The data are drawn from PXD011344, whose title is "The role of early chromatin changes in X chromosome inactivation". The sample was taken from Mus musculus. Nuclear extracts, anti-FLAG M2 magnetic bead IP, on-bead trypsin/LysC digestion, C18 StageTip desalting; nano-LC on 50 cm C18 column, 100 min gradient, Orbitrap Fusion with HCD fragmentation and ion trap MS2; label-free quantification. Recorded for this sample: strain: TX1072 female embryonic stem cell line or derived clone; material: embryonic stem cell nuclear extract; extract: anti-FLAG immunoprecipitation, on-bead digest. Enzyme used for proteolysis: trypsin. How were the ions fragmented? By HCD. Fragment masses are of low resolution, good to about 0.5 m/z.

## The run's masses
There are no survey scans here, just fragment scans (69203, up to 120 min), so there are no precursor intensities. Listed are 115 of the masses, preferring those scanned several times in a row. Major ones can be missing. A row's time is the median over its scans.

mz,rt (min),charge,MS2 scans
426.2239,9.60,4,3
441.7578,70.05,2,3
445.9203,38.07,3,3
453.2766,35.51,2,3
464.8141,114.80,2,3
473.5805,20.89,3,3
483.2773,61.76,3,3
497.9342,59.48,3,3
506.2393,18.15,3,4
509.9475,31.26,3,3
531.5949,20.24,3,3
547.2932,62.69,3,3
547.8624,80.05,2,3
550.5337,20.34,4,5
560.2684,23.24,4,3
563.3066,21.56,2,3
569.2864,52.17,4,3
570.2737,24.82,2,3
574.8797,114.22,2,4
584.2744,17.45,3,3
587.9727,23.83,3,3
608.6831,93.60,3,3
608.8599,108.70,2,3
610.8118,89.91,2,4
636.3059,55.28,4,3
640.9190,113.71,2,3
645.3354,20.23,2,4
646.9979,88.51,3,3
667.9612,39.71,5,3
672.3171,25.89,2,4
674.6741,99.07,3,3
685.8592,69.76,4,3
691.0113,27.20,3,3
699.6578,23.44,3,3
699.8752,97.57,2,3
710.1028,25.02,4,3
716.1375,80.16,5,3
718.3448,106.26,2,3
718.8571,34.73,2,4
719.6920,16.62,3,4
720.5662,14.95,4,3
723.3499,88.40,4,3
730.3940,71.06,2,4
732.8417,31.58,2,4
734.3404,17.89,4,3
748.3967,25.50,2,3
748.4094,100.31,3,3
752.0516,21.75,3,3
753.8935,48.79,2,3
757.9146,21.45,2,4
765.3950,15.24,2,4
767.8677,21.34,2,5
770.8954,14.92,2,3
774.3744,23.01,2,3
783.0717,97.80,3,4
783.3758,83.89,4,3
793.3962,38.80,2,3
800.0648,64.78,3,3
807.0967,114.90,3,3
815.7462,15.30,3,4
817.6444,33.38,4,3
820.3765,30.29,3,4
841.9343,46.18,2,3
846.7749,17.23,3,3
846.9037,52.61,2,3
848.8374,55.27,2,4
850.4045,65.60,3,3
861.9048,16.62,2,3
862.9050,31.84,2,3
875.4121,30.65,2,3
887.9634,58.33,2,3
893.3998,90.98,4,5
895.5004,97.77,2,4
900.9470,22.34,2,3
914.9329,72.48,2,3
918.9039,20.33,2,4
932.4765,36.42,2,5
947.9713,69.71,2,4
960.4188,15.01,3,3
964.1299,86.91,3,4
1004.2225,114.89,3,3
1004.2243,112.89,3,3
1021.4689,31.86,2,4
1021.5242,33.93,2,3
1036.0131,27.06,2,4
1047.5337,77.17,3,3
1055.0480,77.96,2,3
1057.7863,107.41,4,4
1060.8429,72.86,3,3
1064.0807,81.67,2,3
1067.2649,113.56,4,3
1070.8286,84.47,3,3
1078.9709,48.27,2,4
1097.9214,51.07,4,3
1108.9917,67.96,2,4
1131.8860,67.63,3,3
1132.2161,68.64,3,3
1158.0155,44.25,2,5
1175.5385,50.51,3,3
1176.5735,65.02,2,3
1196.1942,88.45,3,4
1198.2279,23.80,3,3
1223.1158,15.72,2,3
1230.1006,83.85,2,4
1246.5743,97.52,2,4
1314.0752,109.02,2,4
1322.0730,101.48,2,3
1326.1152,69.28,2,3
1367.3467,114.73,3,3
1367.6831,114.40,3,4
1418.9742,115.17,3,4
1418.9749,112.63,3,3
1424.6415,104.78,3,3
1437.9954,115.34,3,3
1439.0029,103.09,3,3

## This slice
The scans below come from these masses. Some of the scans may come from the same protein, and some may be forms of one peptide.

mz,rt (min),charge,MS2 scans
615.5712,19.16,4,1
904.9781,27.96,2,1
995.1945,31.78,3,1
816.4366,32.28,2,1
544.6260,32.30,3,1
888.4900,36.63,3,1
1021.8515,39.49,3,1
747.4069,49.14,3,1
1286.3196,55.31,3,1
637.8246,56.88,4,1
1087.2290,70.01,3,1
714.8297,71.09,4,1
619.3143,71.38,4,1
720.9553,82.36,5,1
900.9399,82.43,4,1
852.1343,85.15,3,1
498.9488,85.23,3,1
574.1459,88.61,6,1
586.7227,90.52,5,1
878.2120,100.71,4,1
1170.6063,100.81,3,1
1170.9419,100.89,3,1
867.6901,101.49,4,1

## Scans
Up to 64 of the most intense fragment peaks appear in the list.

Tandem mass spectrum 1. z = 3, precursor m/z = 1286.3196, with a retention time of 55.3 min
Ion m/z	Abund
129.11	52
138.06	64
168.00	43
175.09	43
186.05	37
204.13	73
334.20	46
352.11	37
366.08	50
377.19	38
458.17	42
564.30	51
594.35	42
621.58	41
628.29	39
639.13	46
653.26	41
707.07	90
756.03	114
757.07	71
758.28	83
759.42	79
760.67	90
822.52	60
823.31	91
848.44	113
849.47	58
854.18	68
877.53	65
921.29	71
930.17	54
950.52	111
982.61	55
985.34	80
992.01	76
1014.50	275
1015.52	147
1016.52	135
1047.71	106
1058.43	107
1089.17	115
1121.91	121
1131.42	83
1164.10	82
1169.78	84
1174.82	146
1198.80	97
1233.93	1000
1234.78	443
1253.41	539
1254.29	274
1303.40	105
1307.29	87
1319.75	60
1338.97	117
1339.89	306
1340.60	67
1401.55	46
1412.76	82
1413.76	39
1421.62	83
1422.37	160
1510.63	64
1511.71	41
Annotation: none made
Match: unidentified

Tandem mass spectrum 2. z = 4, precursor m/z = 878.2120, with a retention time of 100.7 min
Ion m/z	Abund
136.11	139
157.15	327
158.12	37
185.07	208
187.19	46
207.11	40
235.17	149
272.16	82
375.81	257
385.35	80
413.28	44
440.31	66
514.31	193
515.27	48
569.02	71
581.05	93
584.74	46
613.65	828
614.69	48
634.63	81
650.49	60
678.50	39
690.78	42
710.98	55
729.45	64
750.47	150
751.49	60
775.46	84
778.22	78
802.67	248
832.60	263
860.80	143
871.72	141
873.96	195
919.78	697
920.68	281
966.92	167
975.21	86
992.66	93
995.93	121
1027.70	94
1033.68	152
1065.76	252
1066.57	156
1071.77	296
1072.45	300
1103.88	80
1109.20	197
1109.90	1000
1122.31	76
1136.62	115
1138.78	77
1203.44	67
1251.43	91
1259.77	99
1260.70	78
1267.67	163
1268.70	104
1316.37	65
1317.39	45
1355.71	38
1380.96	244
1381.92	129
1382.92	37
Annotation: y2 (272.16), y3 (385.35), y4 (514.31), y6 (750.47), y6++ (375.81), y7++ (440.31), y8 (992.66), y11 (1355.71), y11++ (678.50), y14+++ (581.05), y15++ (919.78), y17++ (1065.76), y17+++ (710.98), y18++ (1122.31), y26+++ (1071.77), b2 (185.07), b4 (413.28), b10 (1136.62), b10++ (569.02), b11 (1267.67), b11++ (634.63), b12++ (690.78), b17++ (1027.70), b20++ (1203.44), b21++ (1259.77), b22++ (1316.37), y16-H2O++ (975.21), a2 or y1-H2O (157.15), y15+++ or y5 (613.65), y13++ or b20+++ (802.67), b23++ or b12 (1380.96), p-H2O++++ (873.96), Imm-Y (136.11), y4 isotope (515.27), y6 isotope (751.49), b11 isotope (1268.70)
Match: AILDIERPDLMIYEPHFTYSLLEHVELPR
Conf.: high, 99%
Not ruled out: none
From: Dematin (Dmtn, Q9WV69)

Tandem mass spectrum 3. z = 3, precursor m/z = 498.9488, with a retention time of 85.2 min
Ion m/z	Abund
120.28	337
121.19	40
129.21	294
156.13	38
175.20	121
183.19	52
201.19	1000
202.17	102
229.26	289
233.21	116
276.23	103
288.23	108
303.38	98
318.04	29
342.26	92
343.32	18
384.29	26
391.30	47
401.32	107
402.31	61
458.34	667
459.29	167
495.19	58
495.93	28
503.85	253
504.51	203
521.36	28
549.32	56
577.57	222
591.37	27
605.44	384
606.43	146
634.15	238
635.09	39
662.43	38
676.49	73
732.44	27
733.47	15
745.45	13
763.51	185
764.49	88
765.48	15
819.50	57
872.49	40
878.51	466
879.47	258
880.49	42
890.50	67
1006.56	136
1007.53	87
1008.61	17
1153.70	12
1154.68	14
Annotation: y1 (175.20), y2 (288.23), y3 (401.32), y4 (458.34), y5 (605.44), y5++ (303.38), y6 (676.49), y7 (763.51), y8 (878.51), y9 (1006.56), y9++ (503.85), y10 (1153.70), y10++ (577.57), y11++ (634.15), b2 (229.26), b3 (342.26), b6 (732.44), b7 (819.50), b8 (890.50), y3-NH3 (384.29), b8-H2O (872.49), a2 (201.19), Imm-F (120.28), y4 isotope (459.29), y5 isotope (606.43), b6 isotope (733.47), y7 isotope (764.49), y8 isotope (879.47), y9 isotope (1007.53)
Match: DLLFKDSAFGLLR
Conf.: high, 99%
Not ruled out: none
From: Serotransferrin (Tf, Q921I1)

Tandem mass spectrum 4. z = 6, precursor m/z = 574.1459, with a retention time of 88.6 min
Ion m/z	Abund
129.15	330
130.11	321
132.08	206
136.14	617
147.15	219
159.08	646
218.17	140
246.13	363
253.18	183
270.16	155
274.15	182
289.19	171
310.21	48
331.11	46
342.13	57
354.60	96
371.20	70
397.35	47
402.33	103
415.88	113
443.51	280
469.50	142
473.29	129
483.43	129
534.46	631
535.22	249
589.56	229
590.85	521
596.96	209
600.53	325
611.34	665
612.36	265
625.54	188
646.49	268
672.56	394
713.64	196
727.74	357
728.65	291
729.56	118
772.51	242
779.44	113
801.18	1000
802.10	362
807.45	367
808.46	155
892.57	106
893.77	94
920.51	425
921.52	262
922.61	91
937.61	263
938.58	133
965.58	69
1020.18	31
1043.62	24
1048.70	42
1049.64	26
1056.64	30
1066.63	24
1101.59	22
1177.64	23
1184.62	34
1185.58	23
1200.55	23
Annotation: y1 (147.15), y2 (218.17), y3 (289.19), y4 (402.33), y5 (473.29), y8++ (415.88), y10 (1101.59), y12++ (672.56), y14++ (772.51), y15++ (801.18), y15+++ (534.46), y17++ (937.61), y17+++ (625.54), b2 (270.16), b5 (611.34), b6++ (354.60), b7 (807.45), b9 (1048.70), b10 (1177.64), b10++ (589.56), b12++ (727.74), y1-H2O (129.15), y19-H2O++ (1066.63), b2-NH3 (253.18), a7 (779.44), a8 (892.57), b8 or b15++ (920.51), Imm-Y (136.14), Imm-W (159.08), b5 isotope (612.36), b7 isotope (808.46), b9 isotope (1049.64)
Match: LRPEDPVLKELYLSWGSILERDGHYAIAAK
Conf.: high, 99%
Not ruled out: none
From: Gem-associated protein 5 (Gemin5, Q8BX17)

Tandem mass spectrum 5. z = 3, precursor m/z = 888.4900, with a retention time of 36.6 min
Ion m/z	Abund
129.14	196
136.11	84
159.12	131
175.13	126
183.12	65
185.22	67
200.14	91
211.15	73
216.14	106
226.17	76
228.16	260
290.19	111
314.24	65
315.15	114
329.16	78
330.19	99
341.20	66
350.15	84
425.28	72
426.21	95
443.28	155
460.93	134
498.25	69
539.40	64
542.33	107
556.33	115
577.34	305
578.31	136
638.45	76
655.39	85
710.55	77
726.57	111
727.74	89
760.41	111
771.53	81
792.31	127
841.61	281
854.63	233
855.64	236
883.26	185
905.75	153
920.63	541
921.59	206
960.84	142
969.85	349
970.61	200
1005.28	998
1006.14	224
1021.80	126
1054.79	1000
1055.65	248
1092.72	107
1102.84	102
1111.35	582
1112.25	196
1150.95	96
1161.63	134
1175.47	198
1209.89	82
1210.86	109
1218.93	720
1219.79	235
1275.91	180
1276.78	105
Annotation: y8 (920.63), y8++ (460.93), y9 (1021.80), y10 (1092.72), y14++ (792.31), y15++ (841.61), y16++ (905.75), y18++ (1005.28), y19++ (1054.79), y20++ (1111.35), y21++ (1175.47), y22++ (1218.93), y23++ (1275.91), b2 (228.16), b3 (315.15), b4 (443.28), b5 (556.33), b6 (655.39), b8 (854.63), y1-H2O (129.14), y22-H2O++ (1209.89), b2-NH3 (211.15), b4-H2O (425.28), b4-NH3 (426.21), b5-NH3 (539.40), b6-NH3 (638.45), a2 (200.14), y6 or b7 (726.57), b18-H2O++ or y17-H2O++ (960.84), y17++ or b18++ (969.85), Imm-Y (136.11), y8 isotope (921.59)
Match: INSQLVAQQVAQQYATPPPPKKEK
Conf.: high, 99%
Not ruled out: none
From: RING1 and YY1-binding protein (Rybp, Q8CCI5)

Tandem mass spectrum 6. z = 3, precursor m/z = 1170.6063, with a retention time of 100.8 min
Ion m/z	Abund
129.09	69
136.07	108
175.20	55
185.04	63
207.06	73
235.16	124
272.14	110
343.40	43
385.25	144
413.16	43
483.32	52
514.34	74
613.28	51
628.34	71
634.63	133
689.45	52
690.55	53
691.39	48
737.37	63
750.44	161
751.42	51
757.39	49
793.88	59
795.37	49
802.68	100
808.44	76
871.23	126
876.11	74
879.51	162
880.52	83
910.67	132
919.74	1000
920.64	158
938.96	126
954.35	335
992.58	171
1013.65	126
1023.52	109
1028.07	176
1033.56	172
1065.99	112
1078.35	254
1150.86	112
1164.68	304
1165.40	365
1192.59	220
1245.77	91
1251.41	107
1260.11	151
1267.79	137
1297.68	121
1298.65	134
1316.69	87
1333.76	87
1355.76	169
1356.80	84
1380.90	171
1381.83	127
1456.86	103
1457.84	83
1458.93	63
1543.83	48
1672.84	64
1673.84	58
The same neutral mass as scan 2, in a different charge state and at about the same time. Recurring here: scan 2's b21++, y2, y3, y4, y6, y8, y11 and y15++.
Annotation: y1 (175.20), y2 (272.14), y3 (385.25), y4 (514.34), y6 (750.44), y7 (879.51), y8 (992.58), y10 (1192.59), y11 (1355.76), y12 (1456.86), y14++ (871.23), y15++ (919.74), y25+++ (1033.56), b2 (185.04), b4 (413.16), b9 (1023.52), b11 (1267.79), b11++ (634.63), b13 (1543.83), b14 (1672.84), b16++ (954.35), b18++ (1078.35), b21++ (1260.11), y15-H2O++ (910.67), b19-H2O++ (1150.86), y13++ or b20+++ (802.68), b23++ or b12 (1380.90), p-H2O+++ (1164.68), Imm-Y (136.07), y6 isotope (751.42), y7 isotope (880.52), y11 isotope (1356.80), y12 isotope (1457.84), b14 isotope (1673.84)
Match: AILDIERPDLMIYEPHFTYSLLEHVELPR
Conf.: high, 99%
Not ruled out: none
From: Dematin (Dmtn, Q9WV69)

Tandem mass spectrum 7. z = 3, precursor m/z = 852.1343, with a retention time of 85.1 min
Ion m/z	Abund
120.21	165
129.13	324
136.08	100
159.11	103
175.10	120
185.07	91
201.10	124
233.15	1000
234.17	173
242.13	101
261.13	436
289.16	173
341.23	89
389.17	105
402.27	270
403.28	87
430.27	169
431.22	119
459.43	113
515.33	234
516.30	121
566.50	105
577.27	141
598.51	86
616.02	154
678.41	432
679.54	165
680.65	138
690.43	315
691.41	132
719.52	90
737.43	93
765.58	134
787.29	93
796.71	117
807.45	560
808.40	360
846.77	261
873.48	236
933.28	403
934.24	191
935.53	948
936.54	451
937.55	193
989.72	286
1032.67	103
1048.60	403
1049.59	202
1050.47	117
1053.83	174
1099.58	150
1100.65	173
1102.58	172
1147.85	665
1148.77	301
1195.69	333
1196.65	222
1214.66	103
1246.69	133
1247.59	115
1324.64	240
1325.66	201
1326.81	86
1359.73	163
Annotation: y1 (175.10), y2 (289.16), y3 (402.27), y4 (515.33), y5 (678.41), y6 (807.45), y7 (935.53), y8 (1048.60), y9 (1195.69), y9++ (598.51), y10 (1324.64), y15++ (933.28), y16++ (989.72), y17++ (1053.83), y19++ (1147.85), y19+++ (765.58), b2 (261.13), b5 (577.27), b6 (690.43), b10++ (566.50), b11++ (616.02), b12 (1359.73), a2 (233.15), Imm-Y (136.08), y3 isotope (403.28), y5 isotope (679.54), b6 isotope (691.41), y6 isotope (808.40), y7 isotope (936.54), y8 isotope (1049.59), y9 isotope (1196.65), y10 isotope (1325.66)
Match: FISTKLPDKTVEFLQEYIINR
Conf.: high, 99%
Not ruled out: none
From: A-kinase anchor protein 8 (Akap8, Q9DBR0)

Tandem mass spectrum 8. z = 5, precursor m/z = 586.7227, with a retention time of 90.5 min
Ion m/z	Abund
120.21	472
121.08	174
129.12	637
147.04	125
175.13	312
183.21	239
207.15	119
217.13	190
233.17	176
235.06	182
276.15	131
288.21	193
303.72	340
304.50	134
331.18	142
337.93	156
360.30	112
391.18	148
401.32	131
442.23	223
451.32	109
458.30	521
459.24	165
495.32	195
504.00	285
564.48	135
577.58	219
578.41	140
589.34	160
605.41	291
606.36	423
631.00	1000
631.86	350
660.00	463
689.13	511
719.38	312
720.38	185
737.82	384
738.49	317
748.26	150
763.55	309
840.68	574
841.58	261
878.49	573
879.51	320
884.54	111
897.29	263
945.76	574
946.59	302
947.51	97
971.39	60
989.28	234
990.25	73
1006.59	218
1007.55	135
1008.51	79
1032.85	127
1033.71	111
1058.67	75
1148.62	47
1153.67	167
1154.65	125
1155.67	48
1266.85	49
Relative to scan 3, the neutral mass is about 1434.75 Da heavier. Shared peaks include that scan's y4, y5, y7, y8, y9, y9++, y10 and y10++.
Annotation: y1 (175.13), y2 (288.21), y3 (401.32), y4 (458.30), y5 (605.41), y7 (763.55), y8 (878.49), y9 (1006.59), y9++ (504.00), y10 (1153.67), y10++ (577.58), y11 (1266.85), y13++ (748.26), y15++ (840.68), y16++ (897.29), y17++ (945.76), y17+++ (631.00), y18++ (989.28), y18+++ (660.00), y19++ (1032.85), y19+++ (689.13), y20+++ (737.82), b3 (331.18), b5 (606.36), b6 (719.38), b6++ (360.30), b5-NH3 (589.34), Imm-F (120.21), y4 isotope (459.24), b6 isotope (720.38), y8 isotope (879.51), y9 isotope (1007.55), y10 isotope (1154.65)
Match: SKDFQLFSSPLGKDLLFKDSAFGLLR
Conf.: high, 99%
Not ruled out: none
From: Serotransferrin (Tf, Q921I1)

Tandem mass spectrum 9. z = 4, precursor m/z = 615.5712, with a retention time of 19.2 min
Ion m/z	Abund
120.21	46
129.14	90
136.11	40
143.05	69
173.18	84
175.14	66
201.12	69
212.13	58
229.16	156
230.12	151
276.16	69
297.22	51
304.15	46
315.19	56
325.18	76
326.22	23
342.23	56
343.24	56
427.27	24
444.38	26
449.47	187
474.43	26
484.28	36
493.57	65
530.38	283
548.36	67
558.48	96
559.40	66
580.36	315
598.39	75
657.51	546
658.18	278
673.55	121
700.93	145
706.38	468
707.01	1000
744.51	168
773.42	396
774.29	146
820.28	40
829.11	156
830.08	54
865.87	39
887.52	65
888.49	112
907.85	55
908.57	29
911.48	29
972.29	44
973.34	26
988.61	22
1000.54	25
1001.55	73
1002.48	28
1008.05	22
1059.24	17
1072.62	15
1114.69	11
Annotation: none made
Match: no peptide assigned

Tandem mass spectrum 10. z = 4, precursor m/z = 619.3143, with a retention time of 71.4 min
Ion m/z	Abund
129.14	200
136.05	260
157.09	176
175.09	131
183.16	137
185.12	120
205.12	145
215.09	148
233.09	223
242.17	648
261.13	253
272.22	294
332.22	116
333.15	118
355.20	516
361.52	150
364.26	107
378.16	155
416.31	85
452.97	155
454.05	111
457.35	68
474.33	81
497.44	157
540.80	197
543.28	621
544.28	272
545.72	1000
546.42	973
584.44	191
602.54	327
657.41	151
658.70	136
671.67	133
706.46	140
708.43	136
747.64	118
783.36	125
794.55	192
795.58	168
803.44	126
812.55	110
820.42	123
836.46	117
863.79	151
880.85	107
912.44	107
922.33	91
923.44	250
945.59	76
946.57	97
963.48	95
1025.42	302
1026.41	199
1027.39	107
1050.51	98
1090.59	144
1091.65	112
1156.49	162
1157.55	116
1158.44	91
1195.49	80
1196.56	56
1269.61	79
Annotation: y1 (175.09), y3 (416.31), y5 (657.41), y6 (794.55), y7 (922.33), y8++ (497.44), y9 (1090.59), y9++ (545.72), y10++ (602.54), b9 (912.44), y1-H2O (157.09), a2 (215.09), y9 isotope (1091.65)
Match: IEAAHCLACDMLIPAQHQLLQR
Conf.: high, 98%
Not ruled out: none
From: A-kinase anchor protein 8 (Akap8, Q9DBR0)

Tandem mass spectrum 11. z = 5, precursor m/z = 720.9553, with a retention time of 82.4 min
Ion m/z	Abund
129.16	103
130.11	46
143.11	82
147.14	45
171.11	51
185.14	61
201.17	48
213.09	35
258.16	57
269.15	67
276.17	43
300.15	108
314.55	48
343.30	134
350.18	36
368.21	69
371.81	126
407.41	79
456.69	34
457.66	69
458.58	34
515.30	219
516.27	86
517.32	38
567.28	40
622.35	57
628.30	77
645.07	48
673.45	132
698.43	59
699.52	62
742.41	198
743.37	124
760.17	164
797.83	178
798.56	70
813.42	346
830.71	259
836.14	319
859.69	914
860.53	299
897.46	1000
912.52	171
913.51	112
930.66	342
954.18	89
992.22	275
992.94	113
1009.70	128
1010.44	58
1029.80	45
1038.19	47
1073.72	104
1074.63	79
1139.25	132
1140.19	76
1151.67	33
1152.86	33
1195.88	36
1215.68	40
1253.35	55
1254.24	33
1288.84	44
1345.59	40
Annotation: y1 (147.14), y2 (276.17), y4 (567.28), y12++ (830.71), y15++ (1009.70), y15+++ (673.45), y16++ (1073.72), y17++ (1139.25), y19++ (1253.35), y19+++ (836.14), y20++ (1288.84), y20+++ (859.69), y21+++ (897.46), y23+++ (954.18), y25+++ (992.22), b2 (269.15), b3 (368.21), b4 (515.30), b5 (628.30), b6++ (343.30), b7 (742.41), b7++ (371.81), b8 (813.42), b8++ (407.41), b9 (912.52), y1-H2O (129.16), b3-H2O (350.18), b4 isotope (516.27), b7 isotope (743.37), b9 isotope (913.51)
Match: HMVFLGGAVLADIMKDKDNFWMTRQEYQEK
Conf.: high, 99%
Not ruled out: none
From: Actin-related protein 2 (Actr2, P61161)

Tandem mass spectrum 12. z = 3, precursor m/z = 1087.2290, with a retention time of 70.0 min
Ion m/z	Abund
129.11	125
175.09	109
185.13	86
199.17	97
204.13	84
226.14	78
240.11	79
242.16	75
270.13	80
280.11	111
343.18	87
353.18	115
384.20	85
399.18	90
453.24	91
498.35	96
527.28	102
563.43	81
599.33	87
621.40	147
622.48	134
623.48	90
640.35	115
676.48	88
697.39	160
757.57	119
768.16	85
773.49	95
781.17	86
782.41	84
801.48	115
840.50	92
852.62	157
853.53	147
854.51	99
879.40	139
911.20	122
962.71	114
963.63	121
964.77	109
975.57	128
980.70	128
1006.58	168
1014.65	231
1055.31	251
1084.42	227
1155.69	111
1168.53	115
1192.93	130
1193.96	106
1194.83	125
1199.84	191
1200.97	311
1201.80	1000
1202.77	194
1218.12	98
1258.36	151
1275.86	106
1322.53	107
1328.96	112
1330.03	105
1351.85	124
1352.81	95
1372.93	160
Annotation: y5 (621.40), y8 (963.63), y11 (1351.85), y11++ (676.48), y21++ (1201.80), y22++ (1258.36), y23++ (1322.53), y24++ (1372.93), y1-H2O (129.11), b4-H2O (399.18), b5-H2O (498.35), b8-H2O (840.50), b6-H2O or b11++ (599.33), y11 isotope (1352.81)
Match: SMPTVTQIPLEGSNVPQQ(+0.98)PQYKDVPITYK
Conf.: very low, 25%
Not ruled out: SMPTVTQIPLEGSNVPQ(+0.98)QPQYKDVPITYK [very low, 25%]; SMPTVTQIPLEGSNVPQQPQYKDVPITYK picked at isotope +1 [very low, 20%]; SMPTVTQIPLEGSN(+0.98)VPQQPQYKDVPITYK [very low, 15%]; other [very low, 15%]
From: DNA-directed RNA polymerase III subunit RPC2 (Polr3b, P59470), if the peptide is right

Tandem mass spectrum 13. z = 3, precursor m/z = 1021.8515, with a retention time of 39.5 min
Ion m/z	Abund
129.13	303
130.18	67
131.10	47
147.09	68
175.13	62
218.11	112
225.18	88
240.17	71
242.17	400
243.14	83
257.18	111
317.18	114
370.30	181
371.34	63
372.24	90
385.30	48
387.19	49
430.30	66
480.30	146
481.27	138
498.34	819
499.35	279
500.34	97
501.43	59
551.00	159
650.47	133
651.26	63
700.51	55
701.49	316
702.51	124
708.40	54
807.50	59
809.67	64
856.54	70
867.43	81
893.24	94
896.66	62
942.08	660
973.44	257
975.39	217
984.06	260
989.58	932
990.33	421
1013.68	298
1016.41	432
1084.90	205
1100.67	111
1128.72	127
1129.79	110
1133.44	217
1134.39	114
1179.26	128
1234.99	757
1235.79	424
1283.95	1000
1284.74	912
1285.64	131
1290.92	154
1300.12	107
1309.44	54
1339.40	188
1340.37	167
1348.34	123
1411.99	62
Annotation: y1 (147.09), y2 (218.11), y3 (317.18), y4 (430.30), y7 (701.49), y12 (1128.72), y22++ (1084.90), y25++ (1234.99), y26++ (1283.95), y28++ (1411.99), b2 (242.17), b3 (370.30), b4 (498.34), b6 (708.40), b7 (809.67), b8 (896.66), b16++ (867.43), b29+++ (973.44), y1-H2O (129.13), b2-NH3 (225.18), b4-H2O (480.30), b23-H3PO4++ (1133.44), p-H3PO4+++ (989.58), b3 isotope (371.34), y12 isotope (1129.79)
Match: LQKQPLTSPGSVS(+79.97)SSRDSSVPGSPSSIVAK
Conf.: very low, 20%
Not ruled out: LQKQPLTSPGS(+79.97)VSSSRDSSVPGSPSSIVAK [very low, 20%]; LQKQPLTSPGSVSSS(+79.97)RDSSVPGSPSSIVAK [very low, 15%]; LQKQPLTSPGSVSS(+79.97)SRDSSVPGSPSSIVAK [very low, 15%]; other [very low, 30%]
From: Dematin (Dmtn, Q9WV69), if the peptide is right

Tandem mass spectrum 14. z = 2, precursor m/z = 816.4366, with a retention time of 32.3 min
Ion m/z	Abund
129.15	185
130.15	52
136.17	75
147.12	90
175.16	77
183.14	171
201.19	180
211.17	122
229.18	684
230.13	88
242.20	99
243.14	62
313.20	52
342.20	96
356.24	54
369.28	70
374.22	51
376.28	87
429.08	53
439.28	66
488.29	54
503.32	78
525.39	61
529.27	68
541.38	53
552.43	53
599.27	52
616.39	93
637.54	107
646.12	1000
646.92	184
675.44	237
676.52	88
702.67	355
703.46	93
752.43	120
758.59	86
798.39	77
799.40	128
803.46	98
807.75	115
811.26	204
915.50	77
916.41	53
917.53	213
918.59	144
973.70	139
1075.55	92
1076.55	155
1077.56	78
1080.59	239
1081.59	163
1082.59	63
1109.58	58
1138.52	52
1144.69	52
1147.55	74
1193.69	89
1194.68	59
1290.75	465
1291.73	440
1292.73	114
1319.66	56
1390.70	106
Annotation: y1 (147.12), y8 (917.53), y10 (1193.69), y11 (1290.75), y11++ (646.12), y12++ (702.67), b2 (229.18), b3 (342.20), b4 (439.28), y1-H2O (129.15), b2-H2O (211.17), b7-H2O (798.39), a2 (201.19), y7-NH3 or b7-NH3 (799.40), p-H2O++ (807.75), Imm-Y (136.17), y8 isotope (918.59), y11 isotope (1291.73)
Match: MPLPEFTIKHYAGK
Conf.: high, 99%
Not ruled out: none
From: Unconventional myosin-XV (Myo15a, Q9QZZ4)

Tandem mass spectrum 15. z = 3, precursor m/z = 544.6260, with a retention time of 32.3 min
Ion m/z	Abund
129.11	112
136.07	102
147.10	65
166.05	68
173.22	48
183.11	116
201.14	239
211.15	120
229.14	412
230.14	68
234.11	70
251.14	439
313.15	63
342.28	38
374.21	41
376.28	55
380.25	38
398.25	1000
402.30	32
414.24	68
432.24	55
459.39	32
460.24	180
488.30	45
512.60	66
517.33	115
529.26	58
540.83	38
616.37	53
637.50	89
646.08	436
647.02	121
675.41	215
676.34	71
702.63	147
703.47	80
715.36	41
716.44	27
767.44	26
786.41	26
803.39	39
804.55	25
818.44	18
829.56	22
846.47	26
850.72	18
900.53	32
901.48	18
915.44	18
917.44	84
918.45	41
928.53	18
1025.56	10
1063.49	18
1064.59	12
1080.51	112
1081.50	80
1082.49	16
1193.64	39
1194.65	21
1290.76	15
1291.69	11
The same neutral mass as scan 14, at another charge and at about the same time. Shared peaks include scan 14's b2, b3, y1, y8, y10, y11, y11++ and y12++.
Annotation: y1 (147.10), y8 (917.44), y8++ (459.39), y10 (1193.64), y11 (1290.76), y11++ (646.08), y12++ (702.63), b2 (229.14), b3 (342.28), b6 (715.36), b9++ (529.26), y1-H2O (129.11), y8-NH3 (900.53), b2-H2O (211.15), a2 (201.14), Imm-Y (136.07), y8-NH3 isotope (901.48), y8 isotope (918.45), y11 isotope (1291.69)
Match: MPLPEFTIKHYAGK
Conf.: high, 98%
Not ruled out: none
From: Unconventional myosin-XV (Myo15a, Q9QZZ4)

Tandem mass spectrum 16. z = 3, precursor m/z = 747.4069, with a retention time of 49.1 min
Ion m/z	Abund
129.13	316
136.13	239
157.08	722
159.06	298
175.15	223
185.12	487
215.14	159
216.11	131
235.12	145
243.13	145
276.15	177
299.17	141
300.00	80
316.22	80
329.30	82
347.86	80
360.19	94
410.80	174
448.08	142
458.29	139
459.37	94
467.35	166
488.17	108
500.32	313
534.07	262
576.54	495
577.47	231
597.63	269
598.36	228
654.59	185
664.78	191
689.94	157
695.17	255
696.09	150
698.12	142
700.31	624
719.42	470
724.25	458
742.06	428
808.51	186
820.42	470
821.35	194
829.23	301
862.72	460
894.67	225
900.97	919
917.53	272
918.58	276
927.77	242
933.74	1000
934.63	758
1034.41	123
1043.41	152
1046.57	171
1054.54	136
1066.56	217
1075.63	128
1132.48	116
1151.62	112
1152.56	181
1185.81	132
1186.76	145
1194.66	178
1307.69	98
Annotation: y1 (175.15), y2 (276.15), y6 (719.42), y6++ (360.19), y7 (820.42), y7++ (410.80), y8 (933.74), y9 (1046.57), b4 (500.32), b5++ (299.17), b6++ (347.86), b8 (894.67), b8++ (448.08), b10 (1066.56), b11 (1194.66), b12 (1307.69), b12++ (654.59), b17++ (918.58), y1-H2O (157.08), a1 (129.13), y8++ or b9-H2O++ (467.35), b10++ or y4 (534.07), b5 or b11++ (597.63), y7 isotope (821.35), y8 isotope (934.63)
Match: RPVFPPLSGDQLLTGKEETR
Conf.: high, 99%
Not ruled out: none
From: RNA-binding protein PNO1 (Pno1, Q9CPS7)

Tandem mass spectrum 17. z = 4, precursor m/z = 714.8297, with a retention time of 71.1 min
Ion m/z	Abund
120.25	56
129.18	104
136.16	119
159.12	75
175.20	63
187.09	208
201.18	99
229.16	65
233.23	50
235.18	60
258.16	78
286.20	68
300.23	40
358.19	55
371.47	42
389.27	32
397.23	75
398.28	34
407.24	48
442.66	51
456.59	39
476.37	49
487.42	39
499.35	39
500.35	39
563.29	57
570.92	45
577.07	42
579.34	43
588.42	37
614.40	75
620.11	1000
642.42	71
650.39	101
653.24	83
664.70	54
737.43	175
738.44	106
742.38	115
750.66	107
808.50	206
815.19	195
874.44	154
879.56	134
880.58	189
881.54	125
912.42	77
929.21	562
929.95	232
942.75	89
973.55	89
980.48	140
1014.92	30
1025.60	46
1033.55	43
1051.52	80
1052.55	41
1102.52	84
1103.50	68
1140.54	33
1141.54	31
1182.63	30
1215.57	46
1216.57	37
Annotation: none made
Match: not identified

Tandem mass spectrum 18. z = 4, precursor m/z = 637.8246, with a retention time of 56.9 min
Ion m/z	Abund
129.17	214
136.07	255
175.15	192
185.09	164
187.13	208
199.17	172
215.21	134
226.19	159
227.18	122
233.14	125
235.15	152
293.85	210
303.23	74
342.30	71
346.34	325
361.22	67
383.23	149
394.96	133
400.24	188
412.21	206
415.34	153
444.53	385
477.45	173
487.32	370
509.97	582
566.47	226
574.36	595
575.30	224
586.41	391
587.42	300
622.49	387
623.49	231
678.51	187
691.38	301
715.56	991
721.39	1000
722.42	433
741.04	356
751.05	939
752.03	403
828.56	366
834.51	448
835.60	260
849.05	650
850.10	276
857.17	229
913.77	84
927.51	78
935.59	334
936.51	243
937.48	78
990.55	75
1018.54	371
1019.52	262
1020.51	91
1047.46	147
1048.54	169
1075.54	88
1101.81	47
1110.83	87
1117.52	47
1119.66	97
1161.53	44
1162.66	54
Annotation: y1 (175.15), y2 (303.23), y3 (400.24), y4 (487.32), y5 (574.36), y6 (721.39), y6++ (361.22), y7 (834.51), y8 (935.59), y9 (1048.54), y10 (1119.66), b6 (691.38), b6++ (346.34), b7++ (394.96), b8++ (444.53), b9 (1018.54), b9++ (509.97), b11++ (622.49), b11+++ (415.34), b13++ (715.56), b13+++ (477.45), b14++ (751.05), y3-NH3 (383.23), y20-H2O++ (1110.83), b16-H2O++ (849.05), a1 (129.17), a9 (990.55), y5 isotope (575.30), y6 isotope (722.42), y7 isotope (835.60), y8 isotope (936.51), b9 isotope (1019.52)
Match: RGPDHQPVMPQADALTLFSSPQR
Conf.: high, 99%
Not ruled out: none
From: Zinc finger CCCH-type antiviral protein 1 (Zc3hav1, Q3UPF5)

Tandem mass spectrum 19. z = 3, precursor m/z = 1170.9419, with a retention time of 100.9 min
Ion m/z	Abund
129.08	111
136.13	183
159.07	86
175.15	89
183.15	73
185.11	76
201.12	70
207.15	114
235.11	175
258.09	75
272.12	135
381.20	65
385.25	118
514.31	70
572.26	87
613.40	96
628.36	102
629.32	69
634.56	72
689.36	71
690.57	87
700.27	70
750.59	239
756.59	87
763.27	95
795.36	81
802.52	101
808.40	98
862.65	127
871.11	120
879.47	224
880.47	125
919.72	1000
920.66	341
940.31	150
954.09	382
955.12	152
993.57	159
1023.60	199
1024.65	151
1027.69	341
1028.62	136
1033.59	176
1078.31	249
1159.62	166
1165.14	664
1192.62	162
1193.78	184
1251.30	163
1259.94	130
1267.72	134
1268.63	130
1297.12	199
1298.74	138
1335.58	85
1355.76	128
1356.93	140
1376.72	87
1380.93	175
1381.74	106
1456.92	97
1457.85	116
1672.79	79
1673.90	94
Annotation: y1 (175.15), y2 (272.12), y3 (385.25), y4 (514.31), y4++ (258.09), y5 (613.40), y6 (750.59), y7 (879.47), y10 (1192.62), y11 (1355.76), y12 (1456.92), y14++ (871.11), y15++ (919.72), y25+++ (1033.59), b2 (185.11), b9 (1023.60), b11 (1267.72), b11++ (634.56), b14 (1672.79), b16++ (954.09), b17++ (1027.69), b18++ (1078.31), b19++ (1159.62), b21++ (1259.94), y13++ or b20+++ (802.52), b23++ or b12 (1380.93), Imm-Y (136.13), y7 isotope (880.47), b9 isotope (1024.65), b11 isotope (1268.63), b14 isotope (1673.90)
Match: AILDIERPDLMIYEPHFTYSLLEHVELPR picked at isotope +1
Conf.: fairly high, 90%
Not ruled out: none
From: Dematin (Dmtn, Q9WV69)

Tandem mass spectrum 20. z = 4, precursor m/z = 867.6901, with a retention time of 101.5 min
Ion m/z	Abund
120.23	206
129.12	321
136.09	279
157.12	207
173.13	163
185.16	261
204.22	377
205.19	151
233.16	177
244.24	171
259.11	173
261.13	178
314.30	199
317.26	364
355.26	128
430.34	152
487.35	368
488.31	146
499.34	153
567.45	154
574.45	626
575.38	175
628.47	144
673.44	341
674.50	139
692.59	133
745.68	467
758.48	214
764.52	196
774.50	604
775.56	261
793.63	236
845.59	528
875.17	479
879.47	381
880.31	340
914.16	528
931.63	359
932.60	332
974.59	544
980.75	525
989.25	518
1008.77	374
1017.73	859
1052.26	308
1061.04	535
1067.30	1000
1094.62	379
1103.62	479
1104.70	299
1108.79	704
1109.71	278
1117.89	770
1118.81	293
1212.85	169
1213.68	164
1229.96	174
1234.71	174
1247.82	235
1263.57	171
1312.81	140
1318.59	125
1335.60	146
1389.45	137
Annotation: y2 (204.22), y3 (317.26), y4 (430.34), y5 (487.35), y5++ (244.24), y6 (574.45), y7 (673.44), y8 (774.50), y9 (845.59), y10 (974.59), y11 (1103.62), y12 (1234.71), y13 (1335.60), b14++ (793.63), b16++ (931.63), b17++ (989.25), b18++ (1017.73), b19++ (1067.30), b20++ (1117.89), b20+++ (745.68), b22++ (1247.82), y1-H2O (129.12), y13-NH3 (1318.59), b18-H2O++ (1008.77), b20-H2O++ (1108.79), b15++ or b23+++ (875.17), Imm-F (120.23), Imm-Y (136.09), y5 isotope (488.31), y6 isotope (575.38), y7 isotope (674.50), y8 isotope (775.56), y11 isotope (1104.70)
Match: GKNEDIDRVPFLNSYIDGVTMEEATVSGILGK
Conf.: high, 99%
Not ruled out: none
From: Zinc finger CCCH-type antiviral protein 1 (Zc3hav1, Q3UPF5)

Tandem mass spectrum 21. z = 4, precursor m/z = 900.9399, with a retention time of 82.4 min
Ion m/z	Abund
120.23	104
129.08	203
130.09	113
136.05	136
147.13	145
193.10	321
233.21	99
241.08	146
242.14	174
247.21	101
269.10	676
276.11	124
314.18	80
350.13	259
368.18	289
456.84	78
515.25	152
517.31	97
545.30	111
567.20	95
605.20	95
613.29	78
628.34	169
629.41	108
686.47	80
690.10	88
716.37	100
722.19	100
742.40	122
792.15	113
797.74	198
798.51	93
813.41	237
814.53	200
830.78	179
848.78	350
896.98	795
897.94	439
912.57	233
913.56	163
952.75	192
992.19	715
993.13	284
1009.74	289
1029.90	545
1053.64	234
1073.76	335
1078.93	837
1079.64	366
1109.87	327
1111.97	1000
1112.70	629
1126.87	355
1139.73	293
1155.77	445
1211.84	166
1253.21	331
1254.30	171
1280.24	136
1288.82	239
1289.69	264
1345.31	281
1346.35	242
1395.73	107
Same neutral mass as scan 11, in a different charge state and at about the same time. Shared peaks include scan 11's y1, y2, y4, y15++, y16++, y19++, y20++ and y25+++.
Annotation: y1 (147.13), y2 (276.11), y4 (567.20), y15++ (1009.74), y16++ (1073.76), y16+++ (716.37), y19++ (1253.21), y20++ (1288.82), y21++ (1345.31), y25+++ (992.19), y26+++ (1029.90), y27+++ (1078.93), y28+++ (1111.97), b2 (269.10), b3 (368.18), b4 (515.25), b5 (628.34), b7 (742.40), b8 (813.41), b9 (912.57), b9++ (456.84), b19+++ (686.47), y1-H2O (129.08), b3-H2O (350.13), a2 (241.08), Imm-F (120.23), Imm-Y (136.05), b9 isotope (913.56)
Match: HMVFLGGAVLADIMKDKDNFWMTRQEYQEK
Conf.: high, 99%
Not ruled out: none
From: Actin-related protein 2 (Actr2, P61161)

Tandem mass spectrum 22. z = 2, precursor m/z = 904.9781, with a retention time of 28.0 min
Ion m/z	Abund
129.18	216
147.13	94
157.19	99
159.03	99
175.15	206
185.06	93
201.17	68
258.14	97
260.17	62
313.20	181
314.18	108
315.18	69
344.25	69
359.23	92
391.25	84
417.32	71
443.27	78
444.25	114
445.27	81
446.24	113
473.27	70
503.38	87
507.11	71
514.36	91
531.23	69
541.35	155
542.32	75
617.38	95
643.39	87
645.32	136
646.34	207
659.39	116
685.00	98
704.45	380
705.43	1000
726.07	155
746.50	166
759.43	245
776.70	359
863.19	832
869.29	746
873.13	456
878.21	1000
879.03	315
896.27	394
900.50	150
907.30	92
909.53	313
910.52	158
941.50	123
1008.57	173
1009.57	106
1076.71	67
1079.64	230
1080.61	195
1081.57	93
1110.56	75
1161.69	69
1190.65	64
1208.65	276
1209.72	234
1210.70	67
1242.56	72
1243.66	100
Annotation: y1 (175.15), y4 (503.38), y6 (659.39), y7 (746.50), y8 (909.53), y9 (1008.57), y10 (1079.64), y11 (1208.65), y14++ (726.07), y15++ (776.70), b2 (159.03), b3 (258.14), b4 (359.23), b6 (473.27), b10 (900.50), y1-H2O (157.19), y10-H2O++ (531.23), p-H2O++ (896.27), y8 isotope (910.52), y9 isotope (1009.57), y10 isotope (1080.61), y11 isotope (1209.72)
Match: SAVTGGKEAVYSGVQSLR
Conf.: high, 99%
Not ruled out: none
From: Zinc finger CCCH-type antiviral protein 1 (Zc3hav1, Q3UPF5)

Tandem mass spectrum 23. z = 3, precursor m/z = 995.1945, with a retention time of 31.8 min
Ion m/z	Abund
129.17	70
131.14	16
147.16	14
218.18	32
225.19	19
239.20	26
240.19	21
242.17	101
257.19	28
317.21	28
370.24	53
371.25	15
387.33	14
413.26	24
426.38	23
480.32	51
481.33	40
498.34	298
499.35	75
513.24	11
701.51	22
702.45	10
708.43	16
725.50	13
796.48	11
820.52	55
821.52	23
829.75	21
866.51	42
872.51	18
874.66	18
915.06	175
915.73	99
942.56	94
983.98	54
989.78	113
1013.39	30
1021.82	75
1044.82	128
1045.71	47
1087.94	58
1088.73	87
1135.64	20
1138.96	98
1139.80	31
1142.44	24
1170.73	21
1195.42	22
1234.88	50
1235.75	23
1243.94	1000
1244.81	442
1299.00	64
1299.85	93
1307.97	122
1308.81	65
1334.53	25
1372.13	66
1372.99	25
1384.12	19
Annotation: y1 (147.16), y2 (218.18), y3 (317.21), y7 (701.51), y10 (942.56), y22++ (1044.82), y23++ (1087.94), y24++ (1138.96), y25++ (1195.42), y26++ (1243.94), y27++ (1307.97), b2 (242.17), b3 (370.24), b4 (498.34), b6 (708.43), b20++ (1021.82), b23++ (1142.44), b27++ (1334.53), y1-H2O (129.17), y4-NH3 (413.26), b4-H2O (480.32), y28+++ or y19-H2O++ (915.06), b3 isotope (371.25), y7 isotope (702.45)
Match: LQKQPLTSPGSVSSSRDSSVPGSPSSIVAK
Conf.: fairly high, 90%
Not ruled out: none
From: Dematin (Dmtn, Q9WV69)

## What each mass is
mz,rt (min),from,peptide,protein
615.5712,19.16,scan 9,unassigned,-
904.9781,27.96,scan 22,SAVTGGKEAVYSGVQSLR,Zc3hav1
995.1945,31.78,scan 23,LQKQPLTSPGSVSSSRDSSVPGSPSSIVAK,Dmtn
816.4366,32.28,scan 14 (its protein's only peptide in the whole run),MPLPEFTIKHYAGK,Myo15a (rests on one peptide)
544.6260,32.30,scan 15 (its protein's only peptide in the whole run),MPLPEFTIKHYAGK,Myo15a (rests on one peptide)
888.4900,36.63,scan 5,INSQLVAQQVAQQYATPPPPKKEK,Rybp
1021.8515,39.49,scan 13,LQKQPLTSPGSVS(+79.97)SSRDSSVPGSPSSIVAK (only a guess),"Dmtn, if the peptide is right"
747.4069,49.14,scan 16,RPVFPPLSGDQLLTGKEETR,Pno1
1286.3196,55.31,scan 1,unassigned,-
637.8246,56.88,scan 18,RGPDHQPVMPQADALTLFSSPQR,Zc3hav1
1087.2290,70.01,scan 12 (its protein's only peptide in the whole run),SMPTVTQIPLEGSNVPQQ(+0.98)PQYKDVPITYK (only a guess),"Polr3b, if the peptide is right (rests on one peptide)"
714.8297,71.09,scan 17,unassigned,-
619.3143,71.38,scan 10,IEAAHCLACDMLIPAQHQLLQR,Akap8
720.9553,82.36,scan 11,HMVFLGGAVLADIMKDKDNFWMTRQEYQEK,Actr2
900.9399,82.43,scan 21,HMVFLGGAVLADIMKDKDNFWMTRQEYQEK,Actr2
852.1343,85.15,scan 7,FISTKLPDKTVEFLQEYIINR,Akap8
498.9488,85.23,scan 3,DLLFKDSAFGLLR,Tf
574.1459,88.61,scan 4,LRPEDPVLKELYLSWGSILERDGHYAIAAK,Gemin5
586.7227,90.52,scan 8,SKDFQLFSSPLGKDLLFKDSAFGLLR,Tf
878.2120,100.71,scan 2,AILDIERPDLMIYEPHFTYSLLEHVELPR,Dmtn
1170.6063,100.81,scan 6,AILDIERPDLMIYEPHFTYSLLEHVELPR,Dmtn
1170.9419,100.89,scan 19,AILDIERPDLMIYEPHFTYSLLEHVELPR picked at isotope +1,Dmtn
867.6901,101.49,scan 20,GKNEDIDRVPFLNSYIDGVTMEEATVSGILGK,Zc3hav1

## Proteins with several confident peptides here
- Scans 2, 6, 19 and 23: 2 peptides of Dematin (Dmtn, Q9WV69). These scans cover residues 4-33 and 52-80 of its 405 residues. Scan 13 may belong here too.
- Scans 3 and 8: 2 peptides of Serotransferrin (Tf, Q921I1). These scans cover residues 298-323 of its 697 residues.
- Scans 7 and 10: 2 peptides of A-kinase anchor protein 8 (Akap8, Q9DBR0). These scans cover residues 417-437 and 473-494 of its 687 residues.
- Scans 18, 20 and 22: 3 peptides of Zinc finger CCCH-type antiviral protein 1 (Zc3hav1, Q3UPF5). These scans cover residues 381-412, 498-515 and 786-808 of its 946 residues.